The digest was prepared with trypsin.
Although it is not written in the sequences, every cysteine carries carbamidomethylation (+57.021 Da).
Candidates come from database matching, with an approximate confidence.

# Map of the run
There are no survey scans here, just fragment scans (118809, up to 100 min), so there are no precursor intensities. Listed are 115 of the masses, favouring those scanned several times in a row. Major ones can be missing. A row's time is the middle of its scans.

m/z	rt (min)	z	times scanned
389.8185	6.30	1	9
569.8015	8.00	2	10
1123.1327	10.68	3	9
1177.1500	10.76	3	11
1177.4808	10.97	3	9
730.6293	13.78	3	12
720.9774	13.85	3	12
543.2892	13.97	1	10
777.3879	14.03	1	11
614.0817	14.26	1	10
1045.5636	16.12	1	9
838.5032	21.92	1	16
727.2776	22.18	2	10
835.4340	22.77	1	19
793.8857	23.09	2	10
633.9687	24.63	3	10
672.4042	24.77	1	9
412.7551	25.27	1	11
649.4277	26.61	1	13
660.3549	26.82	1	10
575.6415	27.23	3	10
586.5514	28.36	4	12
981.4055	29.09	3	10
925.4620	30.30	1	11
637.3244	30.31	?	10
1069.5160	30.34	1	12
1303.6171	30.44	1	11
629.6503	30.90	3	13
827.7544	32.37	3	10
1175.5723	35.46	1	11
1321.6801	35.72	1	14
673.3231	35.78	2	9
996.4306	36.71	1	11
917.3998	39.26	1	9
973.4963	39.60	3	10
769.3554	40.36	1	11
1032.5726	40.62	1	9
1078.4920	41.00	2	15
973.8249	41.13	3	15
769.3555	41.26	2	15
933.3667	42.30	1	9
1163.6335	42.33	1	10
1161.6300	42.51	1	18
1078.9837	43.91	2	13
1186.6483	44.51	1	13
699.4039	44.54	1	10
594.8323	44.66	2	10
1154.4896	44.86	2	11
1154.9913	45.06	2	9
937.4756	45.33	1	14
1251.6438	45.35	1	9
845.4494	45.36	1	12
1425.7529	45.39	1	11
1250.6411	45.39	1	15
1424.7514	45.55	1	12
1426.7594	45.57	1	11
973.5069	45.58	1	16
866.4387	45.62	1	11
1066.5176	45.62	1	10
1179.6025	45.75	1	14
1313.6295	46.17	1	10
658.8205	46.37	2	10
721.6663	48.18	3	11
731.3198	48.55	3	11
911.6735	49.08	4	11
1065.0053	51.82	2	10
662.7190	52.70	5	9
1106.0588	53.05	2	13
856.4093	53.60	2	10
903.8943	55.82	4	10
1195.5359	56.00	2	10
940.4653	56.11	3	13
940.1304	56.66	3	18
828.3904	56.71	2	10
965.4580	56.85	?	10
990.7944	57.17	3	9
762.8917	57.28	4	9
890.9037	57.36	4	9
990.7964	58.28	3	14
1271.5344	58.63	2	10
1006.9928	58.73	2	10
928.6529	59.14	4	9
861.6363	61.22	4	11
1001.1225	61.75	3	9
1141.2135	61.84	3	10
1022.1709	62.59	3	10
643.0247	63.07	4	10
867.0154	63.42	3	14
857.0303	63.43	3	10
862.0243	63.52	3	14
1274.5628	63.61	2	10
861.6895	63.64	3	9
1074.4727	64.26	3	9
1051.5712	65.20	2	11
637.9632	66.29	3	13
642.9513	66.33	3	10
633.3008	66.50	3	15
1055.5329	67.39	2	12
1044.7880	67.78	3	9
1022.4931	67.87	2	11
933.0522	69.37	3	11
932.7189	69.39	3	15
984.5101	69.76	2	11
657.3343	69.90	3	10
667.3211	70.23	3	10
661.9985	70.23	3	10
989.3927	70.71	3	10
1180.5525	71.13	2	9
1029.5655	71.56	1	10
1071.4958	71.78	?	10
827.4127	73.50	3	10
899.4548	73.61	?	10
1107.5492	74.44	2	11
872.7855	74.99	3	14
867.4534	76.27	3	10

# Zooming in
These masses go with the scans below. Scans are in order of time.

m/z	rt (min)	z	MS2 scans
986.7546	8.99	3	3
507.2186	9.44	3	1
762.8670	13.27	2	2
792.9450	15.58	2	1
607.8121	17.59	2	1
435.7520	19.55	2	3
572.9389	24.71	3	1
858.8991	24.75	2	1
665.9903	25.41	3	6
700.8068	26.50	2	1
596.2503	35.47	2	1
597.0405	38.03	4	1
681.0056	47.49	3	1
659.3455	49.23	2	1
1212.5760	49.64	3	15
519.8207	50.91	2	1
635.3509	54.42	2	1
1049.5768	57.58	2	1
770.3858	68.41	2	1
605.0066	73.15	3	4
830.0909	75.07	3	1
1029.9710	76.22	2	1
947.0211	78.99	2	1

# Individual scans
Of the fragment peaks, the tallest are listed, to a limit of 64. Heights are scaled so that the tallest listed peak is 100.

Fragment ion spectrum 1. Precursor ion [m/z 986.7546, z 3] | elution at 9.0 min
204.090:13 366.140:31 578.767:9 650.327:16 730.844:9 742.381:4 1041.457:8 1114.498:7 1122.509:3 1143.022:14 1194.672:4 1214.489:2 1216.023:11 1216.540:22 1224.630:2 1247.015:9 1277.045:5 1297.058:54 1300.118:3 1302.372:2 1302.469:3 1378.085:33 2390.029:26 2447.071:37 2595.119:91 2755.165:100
Fragment annotation: no ion series assigned
Potential peptides: unknown

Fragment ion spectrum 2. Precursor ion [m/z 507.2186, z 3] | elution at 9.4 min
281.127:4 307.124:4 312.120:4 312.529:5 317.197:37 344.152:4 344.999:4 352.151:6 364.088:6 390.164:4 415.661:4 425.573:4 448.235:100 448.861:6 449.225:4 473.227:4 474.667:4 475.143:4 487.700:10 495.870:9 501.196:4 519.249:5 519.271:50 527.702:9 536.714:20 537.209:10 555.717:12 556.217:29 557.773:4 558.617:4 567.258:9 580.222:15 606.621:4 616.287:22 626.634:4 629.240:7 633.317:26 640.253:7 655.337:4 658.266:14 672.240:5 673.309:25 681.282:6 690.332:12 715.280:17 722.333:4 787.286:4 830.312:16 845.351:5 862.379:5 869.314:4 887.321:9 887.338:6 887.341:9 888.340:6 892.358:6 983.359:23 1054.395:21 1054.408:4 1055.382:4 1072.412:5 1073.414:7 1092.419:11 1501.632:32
Fragment annotation: 317.197: y3 +AAR; 448.235: y4 +M; 519.271: y5 +A; 633.317: y6 +N; 690.332: y7 +G; 862.379: y9 +GD; 681.282: y13++; 658.266: b6; 715.280: b7 +G; 830.312: b8 +D; 415.661: b8++; 887.338: b9 +G; 501.196: b10++ +N; 1072.412: b11 +A; 536.714: b11++; 616.287: y6-NH3; 673.309: y7-NH3; 845.351: y9-NH3; 640.253: b6-H2O; 869.314: b9-H2O; 983.359: b10-H2O; 1054.395: b11-H2O; 1055.382: b11-NH3; 527.702: b11-H2O++; 629.240: b13-NH3++; 888.340: b9 13C
Potential peptides:
1. SAHTCTGDGNAMAAR (confident)

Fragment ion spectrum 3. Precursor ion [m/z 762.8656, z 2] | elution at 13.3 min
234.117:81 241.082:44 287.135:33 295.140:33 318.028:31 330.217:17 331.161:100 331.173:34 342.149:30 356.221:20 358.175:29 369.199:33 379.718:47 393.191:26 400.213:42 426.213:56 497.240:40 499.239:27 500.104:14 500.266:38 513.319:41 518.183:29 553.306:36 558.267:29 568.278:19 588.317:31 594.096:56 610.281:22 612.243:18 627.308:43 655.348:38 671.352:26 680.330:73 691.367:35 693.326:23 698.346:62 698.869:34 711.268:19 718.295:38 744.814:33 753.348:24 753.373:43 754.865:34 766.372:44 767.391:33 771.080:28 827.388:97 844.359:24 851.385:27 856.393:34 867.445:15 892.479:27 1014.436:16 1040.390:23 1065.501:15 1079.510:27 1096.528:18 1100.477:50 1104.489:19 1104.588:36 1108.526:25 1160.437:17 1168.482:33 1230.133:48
Fragment annotation: 331.161: y3 +PSQ; 827.388: y8; 1096.528: y11 +PTA; 287.135: b3 +SQA; 358.175: b4 +A; 627.308: b7 +APT; 698.346: b8 +A; 610.281: b7-NH3; 680.330: b8-H2O
Potential peptides:
1. SQAAAPTAPAEAQPSQ (probable)

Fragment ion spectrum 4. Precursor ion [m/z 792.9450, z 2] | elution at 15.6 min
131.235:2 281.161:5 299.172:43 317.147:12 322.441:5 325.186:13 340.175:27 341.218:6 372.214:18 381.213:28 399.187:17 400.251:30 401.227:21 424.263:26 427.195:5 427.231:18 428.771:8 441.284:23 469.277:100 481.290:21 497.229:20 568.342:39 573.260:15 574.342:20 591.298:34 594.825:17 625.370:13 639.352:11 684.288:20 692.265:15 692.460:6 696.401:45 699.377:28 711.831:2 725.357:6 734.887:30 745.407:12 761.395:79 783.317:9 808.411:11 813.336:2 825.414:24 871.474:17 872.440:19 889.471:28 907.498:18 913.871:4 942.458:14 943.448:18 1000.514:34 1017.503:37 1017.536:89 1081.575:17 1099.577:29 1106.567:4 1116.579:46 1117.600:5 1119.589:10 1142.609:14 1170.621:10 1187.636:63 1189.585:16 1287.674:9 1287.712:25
Fragment annotation: 381.213: y7++; 889.471: y8 +Q; 1017.536: y9 +Q; 1116.579: y10 +V; 1187.636: y11 +A; 299.172: b3 +VAQ; 469.277: b5 +VA; 568.342: b6 +V; 696.401: b7 +Q; 871.474: y8-H2O; 872.440: y8-NH3; 1000.514: y9-NH3; 1099.577: y10-NH3; 1170.621: y11-NH3; 699.377: y13-NH3++; 734.887: y14-NH3++; 281.161: b3-H2O; 441.284: a5; 317.147: QST internal; 427.231: AVQQ internal
Potential peptides:
1. VAQVAVQQSTQQAVK (possible)

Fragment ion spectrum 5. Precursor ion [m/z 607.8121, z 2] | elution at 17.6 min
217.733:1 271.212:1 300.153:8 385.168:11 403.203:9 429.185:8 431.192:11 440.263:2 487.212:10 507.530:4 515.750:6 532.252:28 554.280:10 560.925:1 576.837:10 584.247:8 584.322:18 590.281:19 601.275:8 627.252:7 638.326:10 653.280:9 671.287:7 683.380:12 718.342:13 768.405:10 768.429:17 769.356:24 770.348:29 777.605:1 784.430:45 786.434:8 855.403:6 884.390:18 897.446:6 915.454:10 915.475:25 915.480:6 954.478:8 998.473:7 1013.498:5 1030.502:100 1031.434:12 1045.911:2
Fragment annotation: 584.322: y5; 683.380: y6 +V; 784.430: y7 +T; 915.475: y8 +M; 1030.502: y9 +D; 515.750: y9++; 300.153: b3 +AID; 431.192: b4 +M; 532.252: b5 +T; 718.342: b7 +VS; 855.403: b8 +H; 954.478: b9 +V; 897.446: y8-H2O; 403.203: a4
Potential peptides:
1. AIDMTVSHVNK (confident)

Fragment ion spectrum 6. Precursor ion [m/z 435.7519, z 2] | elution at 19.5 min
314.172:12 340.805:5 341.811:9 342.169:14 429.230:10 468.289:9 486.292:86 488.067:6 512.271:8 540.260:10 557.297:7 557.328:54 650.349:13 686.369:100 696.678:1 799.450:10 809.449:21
Fragment annotation: 486.292: y5; 557.328: y6 +A; 686.369: y7 +E; 799.450: y8 +I; 314.172: b3 +AIE
Potential peptides:
1. AIEAVAISP (probable)

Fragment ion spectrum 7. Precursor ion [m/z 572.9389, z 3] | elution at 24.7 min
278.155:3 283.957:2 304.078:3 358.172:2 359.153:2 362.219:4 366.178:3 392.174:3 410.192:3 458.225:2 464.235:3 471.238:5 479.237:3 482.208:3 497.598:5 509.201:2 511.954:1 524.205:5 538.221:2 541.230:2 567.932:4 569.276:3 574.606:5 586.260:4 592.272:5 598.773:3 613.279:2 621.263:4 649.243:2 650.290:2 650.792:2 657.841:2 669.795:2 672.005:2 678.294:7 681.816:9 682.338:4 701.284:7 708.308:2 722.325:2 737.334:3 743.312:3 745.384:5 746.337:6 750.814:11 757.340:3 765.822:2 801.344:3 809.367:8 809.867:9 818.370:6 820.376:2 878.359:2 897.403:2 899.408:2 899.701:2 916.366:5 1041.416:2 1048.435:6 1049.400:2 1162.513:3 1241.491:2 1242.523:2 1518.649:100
Fragment annotation: 278.155: y2 +MK; 592.272: y5 +NAE; 818.370: y7 +PE; 1048.435: y9 +DD; 678.294: y12++ +GHL; 1518.649: y13 +Y; 809.367: y14++ +V; 899.408: b8; 801.344: y7-NH3; 916.366: y8-NH3; 669.795: y12-NH3++; 750.814: y13-H2O++; 366.178: HLD internal; 809.867: y14++ 13C
Potential peptides:
1. VVYGHLDDPENAEMK (confident)

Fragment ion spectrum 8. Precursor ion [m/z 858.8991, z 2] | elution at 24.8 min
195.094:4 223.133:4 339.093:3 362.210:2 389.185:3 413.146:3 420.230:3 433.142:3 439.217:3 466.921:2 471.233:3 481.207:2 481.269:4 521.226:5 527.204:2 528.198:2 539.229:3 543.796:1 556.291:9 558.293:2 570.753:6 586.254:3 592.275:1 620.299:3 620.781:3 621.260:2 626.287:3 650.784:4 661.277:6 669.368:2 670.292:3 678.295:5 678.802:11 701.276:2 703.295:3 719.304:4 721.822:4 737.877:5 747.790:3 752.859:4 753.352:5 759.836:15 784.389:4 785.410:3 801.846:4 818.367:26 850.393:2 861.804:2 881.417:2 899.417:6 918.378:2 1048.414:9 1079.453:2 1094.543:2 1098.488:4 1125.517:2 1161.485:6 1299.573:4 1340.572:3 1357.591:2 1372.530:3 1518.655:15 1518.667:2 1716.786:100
Same neutral mass as scan 7, in a different charge state and at about the same time. The peaks in common include scan 7's b8, y5, y7, y9, y12++ and y13.
Fragment annotation: 592.275: y5; 818.367: y7 +PE; 1048.414: y9 +DD; 678.295: y12++ +GHL; 1518.655: y13 +Y; 759.836: y13++; 362.210: b3 +VVY; 556.291: b5 +GH; 669.368: b6 +L; 784.389: b7 +D; 899.417: b8 +D; 1125.517: b10 +PE; 389.185: y3-H2O; 703.295: y6-H2O; 881.417: b8-H2O; 850.393: p-NH3++; 1716.786: p; 471.233: YGHL internal
Potential peptides:
1. VVYGHLDDPENAEMK (confident)

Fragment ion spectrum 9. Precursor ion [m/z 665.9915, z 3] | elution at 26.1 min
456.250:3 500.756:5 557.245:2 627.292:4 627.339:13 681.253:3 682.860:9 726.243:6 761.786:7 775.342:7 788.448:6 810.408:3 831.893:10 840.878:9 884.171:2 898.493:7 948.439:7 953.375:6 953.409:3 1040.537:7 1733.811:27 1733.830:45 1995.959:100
Fragment annotation: no ion series assigned
Potential peptides: not identified

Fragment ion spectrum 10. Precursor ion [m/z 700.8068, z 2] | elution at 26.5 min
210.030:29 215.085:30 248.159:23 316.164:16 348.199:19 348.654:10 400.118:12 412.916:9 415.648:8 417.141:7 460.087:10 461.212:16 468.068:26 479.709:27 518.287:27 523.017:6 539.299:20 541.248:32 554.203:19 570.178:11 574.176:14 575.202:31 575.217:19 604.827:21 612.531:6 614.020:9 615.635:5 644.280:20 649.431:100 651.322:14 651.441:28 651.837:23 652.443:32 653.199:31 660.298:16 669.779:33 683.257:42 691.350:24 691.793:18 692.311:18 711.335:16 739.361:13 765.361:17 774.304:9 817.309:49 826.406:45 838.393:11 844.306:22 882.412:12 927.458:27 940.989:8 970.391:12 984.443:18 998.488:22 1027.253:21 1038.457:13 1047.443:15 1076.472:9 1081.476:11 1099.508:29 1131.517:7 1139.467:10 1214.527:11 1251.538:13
Fragment annotation: 539.299: y6; 739.361: y8 +AE; 826.406: y9 +S; 927.458: y10 +T; 1099.508: y12 +N(+0.98)G; 1214.527: y13 +D; 417.141: b3 +WDN(+0.98); 575.217: b5 +GT; 1081.476: y12-H2O; 541.248: y12-H2O++; 400.118: b3-NH3; 844.306: b8-H2O; 691.793: p-H2O++
Potential peptides:
1. WDN(+0.98)GTSAEAVAAHA (confident)

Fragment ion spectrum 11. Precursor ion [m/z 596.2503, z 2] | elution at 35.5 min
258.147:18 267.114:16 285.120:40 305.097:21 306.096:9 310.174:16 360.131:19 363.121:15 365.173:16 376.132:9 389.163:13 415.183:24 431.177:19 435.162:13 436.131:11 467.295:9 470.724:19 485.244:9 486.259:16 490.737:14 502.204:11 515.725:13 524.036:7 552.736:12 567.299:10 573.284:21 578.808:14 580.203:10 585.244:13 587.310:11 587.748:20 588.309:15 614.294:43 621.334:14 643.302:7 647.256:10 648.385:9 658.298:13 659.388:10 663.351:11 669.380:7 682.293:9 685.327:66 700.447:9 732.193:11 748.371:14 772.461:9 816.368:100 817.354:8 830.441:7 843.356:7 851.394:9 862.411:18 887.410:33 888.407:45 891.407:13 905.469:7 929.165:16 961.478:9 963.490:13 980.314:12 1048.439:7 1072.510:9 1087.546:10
Fragment annotation: 485.244: y3 +YFR; 614.294: y4 +E; 685.327: y5 +A; 816.368: y6 +M; 887.410: y7 +A; 552.736: y9++ +GC; 305.097: b3 +SGC; 376.132: b4 +A; 587.748: p-NH3++
Potential peptides:
1. SGCAMAEYFR (confident)

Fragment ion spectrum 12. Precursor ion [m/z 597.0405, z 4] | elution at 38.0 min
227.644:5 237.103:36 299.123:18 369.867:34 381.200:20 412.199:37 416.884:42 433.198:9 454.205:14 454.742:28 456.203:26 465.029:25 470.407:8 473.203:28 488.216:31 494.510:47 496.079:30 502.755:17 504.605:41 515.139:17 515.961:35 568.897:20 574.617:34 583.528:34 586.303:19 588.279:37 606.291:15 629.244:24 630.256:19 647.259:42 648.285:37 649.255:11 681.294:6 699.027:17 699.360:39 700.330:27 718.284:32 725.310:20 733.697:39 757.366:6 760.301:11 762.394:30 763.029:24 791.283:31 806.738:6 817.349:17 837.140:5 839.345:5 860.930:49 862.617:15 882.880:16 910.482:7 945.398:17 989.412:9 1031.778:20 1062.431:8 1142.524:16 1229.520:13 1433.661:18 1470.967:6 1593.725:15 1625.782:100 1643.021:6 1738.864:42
Fragment annotation: no ion series assigned
Potential peptides: unidentified

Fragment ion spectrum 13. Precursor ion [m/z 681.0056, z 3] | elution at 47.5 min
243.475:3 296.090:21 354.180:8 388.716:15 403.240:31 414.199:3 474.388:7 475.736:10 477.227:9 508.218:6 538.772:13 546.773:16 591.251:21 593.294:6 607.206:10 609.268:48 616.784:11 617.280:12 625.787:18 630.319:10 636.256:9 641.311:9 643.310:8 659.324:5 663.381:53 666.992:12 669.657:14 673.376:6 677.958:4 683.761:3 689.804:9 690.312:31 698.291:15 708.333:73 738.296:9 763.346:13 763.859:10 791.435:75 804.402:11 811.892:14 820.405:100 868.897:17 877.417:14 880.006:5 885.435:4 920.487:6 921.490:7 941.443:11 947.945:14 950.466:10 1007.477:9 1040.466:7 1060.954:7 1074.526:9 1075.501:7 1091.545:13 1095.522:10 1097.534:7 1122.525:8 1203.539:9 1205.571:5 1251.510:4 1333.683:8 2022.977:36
Fragment annotation: 663.381: y6; 791.435: y7 +Q; 920.487: y8 +E; 1091.545: y10 +GN; 1333.683: y12 +LE; 609.268: b5; 708.333: b6 +V; 950.466: b8 +LE; 475.736: b8++; 1007.477: b9 +G; 625.787: b11++ +NE; 689.804: b12++ +Q; 763.346: b13++ +F; 947.945: b17++; 1074.526: y10-NH3; 591.251: b5-H2O; 690.312: b6-H2O; 804.402: b7-NH3; 616.784: b11-H2O++; 617.280: b11-NH3++; 414.199: LEGN internal; 921.490: y8 13C
Potential peptides:
1. EHNIDVLEGNEQFINAAK (confident)

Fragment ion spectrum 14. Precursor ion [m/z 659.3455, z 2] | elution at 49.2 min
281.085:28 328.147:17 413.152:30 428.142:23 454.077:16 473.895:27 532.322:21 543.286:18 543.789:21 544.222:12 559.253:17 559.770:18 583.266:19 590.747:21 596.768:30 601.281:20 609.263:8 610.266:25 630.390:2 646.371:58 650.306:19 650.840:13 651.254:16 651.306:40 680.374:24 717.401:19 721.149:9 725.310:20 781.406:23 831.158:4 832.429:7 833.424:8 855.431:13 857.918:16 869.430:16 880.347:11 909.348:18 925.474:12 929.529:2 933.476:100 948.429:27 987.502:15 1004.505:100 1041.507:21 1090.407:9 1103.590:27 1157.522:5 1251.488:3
Fragment annotation: 532.322: y4; 646.371: y5 +N; 717.401: y6 +A; 832.429: y7 +D; 933.476: y8 +T; 1004.505: y9 +A; 1103.590: y10 +V; 601.281: b6; 543.286: y10-H2O++; 583.266: b6-H2O; 543.789: y10-H2O++ 13C
Potential peptides:
1. DVVATDANPFLR (confident)

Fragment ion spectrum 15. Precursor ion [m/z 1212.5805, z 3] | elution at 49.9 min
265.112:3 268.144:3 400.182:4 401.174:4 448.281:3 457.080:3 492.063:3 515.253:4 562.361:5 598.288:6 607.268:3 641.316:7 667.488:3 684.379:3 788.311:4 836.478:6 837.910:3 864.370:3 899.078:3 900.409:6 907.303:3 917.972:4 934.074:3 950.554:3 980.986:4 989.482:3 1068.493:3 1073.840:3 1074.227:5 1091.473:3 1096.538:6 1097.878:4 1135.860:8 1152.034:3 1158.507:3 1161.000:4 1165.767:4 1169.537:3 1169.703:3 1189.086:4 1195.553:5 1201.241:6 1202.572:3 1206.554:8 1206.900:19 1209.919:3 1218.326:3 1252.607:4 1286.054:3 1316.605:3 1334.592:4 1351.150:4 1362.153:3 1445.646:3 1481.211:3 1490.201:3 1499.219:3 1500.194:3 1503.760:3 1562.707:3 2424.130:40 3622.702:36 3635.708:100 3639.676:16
Fragment annotation: no ion series assigned
Potential peptides: unknown

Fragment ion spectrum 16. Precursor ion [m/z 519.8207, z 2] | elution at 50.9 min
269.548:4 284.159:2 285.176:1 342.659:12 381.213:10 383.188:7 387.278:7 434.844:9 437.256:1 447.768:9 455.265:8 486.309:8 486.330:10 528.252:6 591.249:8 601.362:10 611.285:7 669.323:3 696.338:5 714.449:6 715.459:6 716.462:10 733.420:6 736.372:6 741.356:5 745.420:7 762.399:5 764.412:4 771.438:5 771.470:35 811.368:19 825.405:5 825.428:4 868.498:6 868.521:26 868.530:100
Fragment annotation: 601.362: y5; 714.449: y6 +L; 771.470: y7 +G; 868.521: y8 +P
Potential peptides:
1. VAPGLDVLVR (confident)

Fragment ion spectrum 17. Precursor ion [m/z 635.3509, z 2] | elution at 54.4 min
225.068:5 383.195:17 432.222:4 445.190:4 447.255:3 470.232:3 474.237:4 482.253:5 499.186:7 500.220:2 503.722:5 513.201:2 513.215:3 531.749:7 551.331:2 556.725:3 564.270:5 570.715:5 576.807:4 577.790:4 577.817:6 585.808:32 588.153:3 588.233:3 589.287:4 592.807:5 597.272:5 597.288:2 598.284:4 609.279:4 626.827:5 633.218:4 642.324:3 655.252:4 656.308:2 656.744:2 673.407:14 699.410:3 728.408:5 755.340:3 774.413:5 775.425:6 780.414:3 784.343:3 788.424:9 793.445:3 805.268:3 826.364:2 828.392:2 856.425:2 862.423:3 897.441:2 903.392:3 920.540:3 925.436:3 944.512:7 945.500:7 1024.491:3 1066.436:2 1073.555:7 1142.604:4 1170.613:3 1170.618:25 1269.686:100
Fragment annotation: 673.407: y6; 788.424: y7 +D; 944.512: y9 +GV; 1073.555: y10 +E; 1170.613: y11 +P; 585.808: y11++; 383.195: b4; 482.253: b5 +V; 597.288: b6 +D; 925.436: b9 +WAA; 1024.491: b10 +V; 576.807: y11-H2O++; 897.441: a9; 626.827: p-NH3++
Potential peptides:
1. VPEGVDWAAVVK (confident)

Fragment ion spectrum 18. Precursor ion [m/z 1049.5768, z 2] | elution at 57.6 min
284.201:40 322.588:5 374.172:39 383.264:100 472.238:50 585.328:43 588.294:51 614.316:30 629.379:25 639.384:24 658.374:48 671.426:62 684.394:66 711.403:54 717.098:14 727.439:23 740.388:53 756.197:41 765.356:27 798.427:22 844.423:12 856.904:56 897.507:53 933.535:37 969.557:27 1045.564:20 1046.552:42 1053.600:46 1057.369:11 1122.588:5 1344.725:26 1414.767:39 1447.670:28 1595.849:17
Fragment annotation: 671.426: y7; 1045.564: y11; 1414.767: y16; 284.201: b3 +VAL; 383.264: b4 +V; 585.328: b6 +SD; 684.394: b7 +V; 897.507: b10 +AAA; 1053.600: b12 +GV
Potential peptides:
1. VALVSDVAAAGVDSATPVVGATK (probable)

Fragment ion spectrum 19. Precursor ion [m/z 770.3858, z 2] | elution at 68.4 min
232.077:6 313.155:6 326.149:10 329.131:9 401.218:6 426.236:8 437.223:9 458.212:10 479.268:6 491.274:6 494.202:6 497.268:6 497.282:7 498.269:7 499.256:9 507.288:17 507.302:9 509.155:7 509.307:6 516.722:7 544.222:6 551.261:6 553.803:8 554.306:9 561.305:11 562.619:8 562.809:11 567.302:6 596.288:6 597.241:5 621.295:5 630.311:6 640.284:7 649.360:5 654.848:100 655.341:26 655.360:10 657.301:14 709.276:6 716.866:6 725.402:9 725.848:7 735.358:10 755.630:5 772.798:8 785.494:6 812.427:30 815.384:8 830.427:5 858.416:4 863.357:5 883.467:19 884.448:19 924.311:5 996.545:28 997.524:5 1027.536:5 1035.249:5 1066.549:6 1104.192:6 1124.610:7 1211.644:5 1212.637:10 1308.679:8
Fragment annotation: 507.288: y5; 725.402: y7 +AF; 812.427: y8 +S; 883.467: y9 +A; 996.545: y10 +L; 1124.610: y11 +Q; 562.809: y11++; 1211.644: y12 +S; 1308.679: y13 +P; 654.848: y13++; 232.077: b2 +AC; 329.131: b3 +P; 544.222: b5 +SQ; 657.301: b6 +L; 815.384: b8 +AS; 553.803: y11-H2O++; 554.306: y11-NH3++; 725.848: y14-H2O++; 640.284: b6-NH3; 426.236: PSQL internal; 497.268: PSQLA internal
Potential peptides:
1. ACPSQLASAFAAFAK (confident)

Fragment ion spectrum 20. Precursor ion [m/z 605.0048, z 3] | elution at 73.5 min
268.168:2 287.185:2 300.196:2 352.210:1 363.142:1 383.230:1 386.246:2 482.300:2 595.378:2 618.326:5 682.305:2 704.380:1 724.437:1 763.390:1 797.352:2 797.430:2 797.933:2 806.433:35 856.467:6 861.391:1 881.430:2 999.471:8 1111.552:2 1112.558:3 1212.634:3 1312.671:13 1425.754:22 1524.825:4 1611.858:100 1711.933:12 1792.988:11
Fragment annotation: no ion series assigned
Potential peptides: no reliable match

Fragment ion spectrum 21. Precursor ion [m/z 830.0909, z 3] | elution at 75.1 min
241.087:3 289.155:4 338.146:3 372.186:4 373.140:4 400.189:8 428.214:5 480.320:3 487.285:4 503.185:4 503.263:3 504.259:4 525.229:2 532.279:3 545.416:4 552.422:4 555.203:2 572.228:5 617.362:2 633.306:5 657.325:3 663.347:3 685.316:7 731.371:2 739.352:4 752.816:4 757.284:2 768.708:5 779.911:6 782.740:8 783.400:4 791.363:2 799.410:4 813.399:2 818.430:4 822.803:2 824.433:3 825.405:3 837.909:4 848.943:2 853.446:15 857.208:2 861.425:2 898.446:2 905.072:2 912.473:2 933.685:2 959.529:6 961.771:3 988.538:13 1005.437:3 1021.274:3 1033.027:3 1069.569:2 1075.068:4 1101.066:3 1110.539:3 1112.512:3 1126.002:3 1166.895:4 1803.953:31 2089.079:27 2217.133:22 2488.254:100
Fragment annotation: 503.263: y5; 731.371: y7 +VE; 1803.953: y16; 2089.079: y19 +DGI; 2217.133: y20 +Q; 400.189: b4; 572.228: b6 +DG; 685.316: b7 +I; 1069.569: y10-H2O; 555.203: b6-NH3; 1033.027: b19-H2O++; 372.186: a4; 657.325: a7; 2488.254: p
Potential peptides:
1. AAEQDGIVFIDEIDKIVEPSSGR (probable)

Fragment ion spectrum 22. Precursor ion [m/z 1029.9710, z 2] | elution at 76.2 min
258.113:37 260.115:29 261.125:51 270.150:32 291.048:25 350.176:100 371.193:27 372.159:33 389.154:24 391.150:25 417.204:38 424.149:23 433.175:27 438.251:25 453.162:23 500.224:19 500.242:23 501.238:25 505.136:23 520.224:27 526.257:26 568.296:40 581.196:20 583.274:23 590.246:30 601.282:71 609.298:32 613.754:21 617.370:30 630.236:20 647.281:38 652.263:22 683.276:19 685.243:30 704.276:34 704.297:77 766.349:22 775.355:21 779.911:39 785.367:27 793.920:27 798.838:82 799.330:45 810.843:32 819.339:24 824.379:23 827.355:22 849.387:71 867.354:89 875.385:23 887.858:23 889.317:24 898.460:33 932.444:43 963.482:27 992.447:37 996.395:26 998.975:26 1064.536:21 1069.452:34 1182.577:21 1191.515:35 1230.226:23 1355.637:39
Fragment annotation: 350.176: y3 +M(+15.99)AL; 849.387: y7; 1355.637: y11; 704.297: b6; 867.354: b7 +Y; 996.395: b8 +E
Potential peptides:
1. SDLEMQYETLQEELM(+15.99)AL (possible)

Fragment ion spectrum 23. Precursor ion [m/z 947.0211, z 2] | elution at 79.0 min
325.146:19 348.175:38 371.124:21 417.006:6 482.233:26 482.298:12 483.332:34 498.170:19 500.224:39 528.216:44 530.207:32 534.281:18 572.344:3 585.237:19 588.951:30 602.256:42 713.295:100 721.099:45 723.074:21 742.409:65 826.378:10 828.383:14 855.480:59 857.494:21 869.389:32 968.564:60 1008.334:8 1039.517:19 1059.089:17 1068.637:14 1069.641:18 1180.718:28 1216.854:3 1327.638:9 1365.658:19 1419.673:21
Fragment annotation: 742.409: y6; 855.480: y7 +L; 968.564: y8 +L; 1180.718: y10 +IV; 528.216: b5; 585.237: b6 +G; 713.295: b7 +Q; 826.378: b8 +I
Potential peptides:
1. (-17.03)-QMGDLGQIVLLPELDIR (probable)

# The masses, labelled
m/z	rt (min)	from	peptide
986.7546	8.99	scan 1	not assigned
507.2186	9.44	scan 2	SAHTCTGDGNAMAAR
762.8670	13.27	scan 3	SQAAAPTAPAEAQPSQ
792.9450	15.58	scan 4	VAQVAVQQSTQQAVK (uncertain)
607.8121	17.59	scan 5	AIDMTVSHVNK
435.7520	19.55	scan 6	AIEAVAISP
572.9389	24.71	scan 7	VVYGHLDDPENAEMK
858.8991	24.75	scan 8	VVYGHLDDPENAEMK
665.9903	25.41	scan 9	not assigned
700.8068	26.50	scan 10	WDN(+0.98)GTSAEAVAAHA
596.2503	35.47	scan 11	SGCAMAEYFR
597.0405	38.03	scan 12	not assigned
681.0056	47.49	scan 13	EHNIDVLEGNEQFINAAK
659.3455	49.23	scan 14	DVVATDANPFLR
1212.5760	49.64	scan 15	not assigned
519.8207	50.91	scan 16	VAPGLDVLVR
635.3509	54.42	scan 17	VPEGVDWAAVVK
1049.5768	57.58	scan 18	VALVSDVAAAGVDSATPVVGATK
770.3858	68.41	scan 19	ACPSQLASAFAAFAK
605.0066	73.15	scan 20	not assigned
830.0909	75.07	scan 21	AAEQDGIVFIDEIDKIVEPSSGR
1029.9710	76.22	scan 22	SDLEMQYETLQEELM(+15.99)AL (uncertain)
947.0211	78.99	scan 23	(-17.03)-QMGDLGQIVLLPELDIR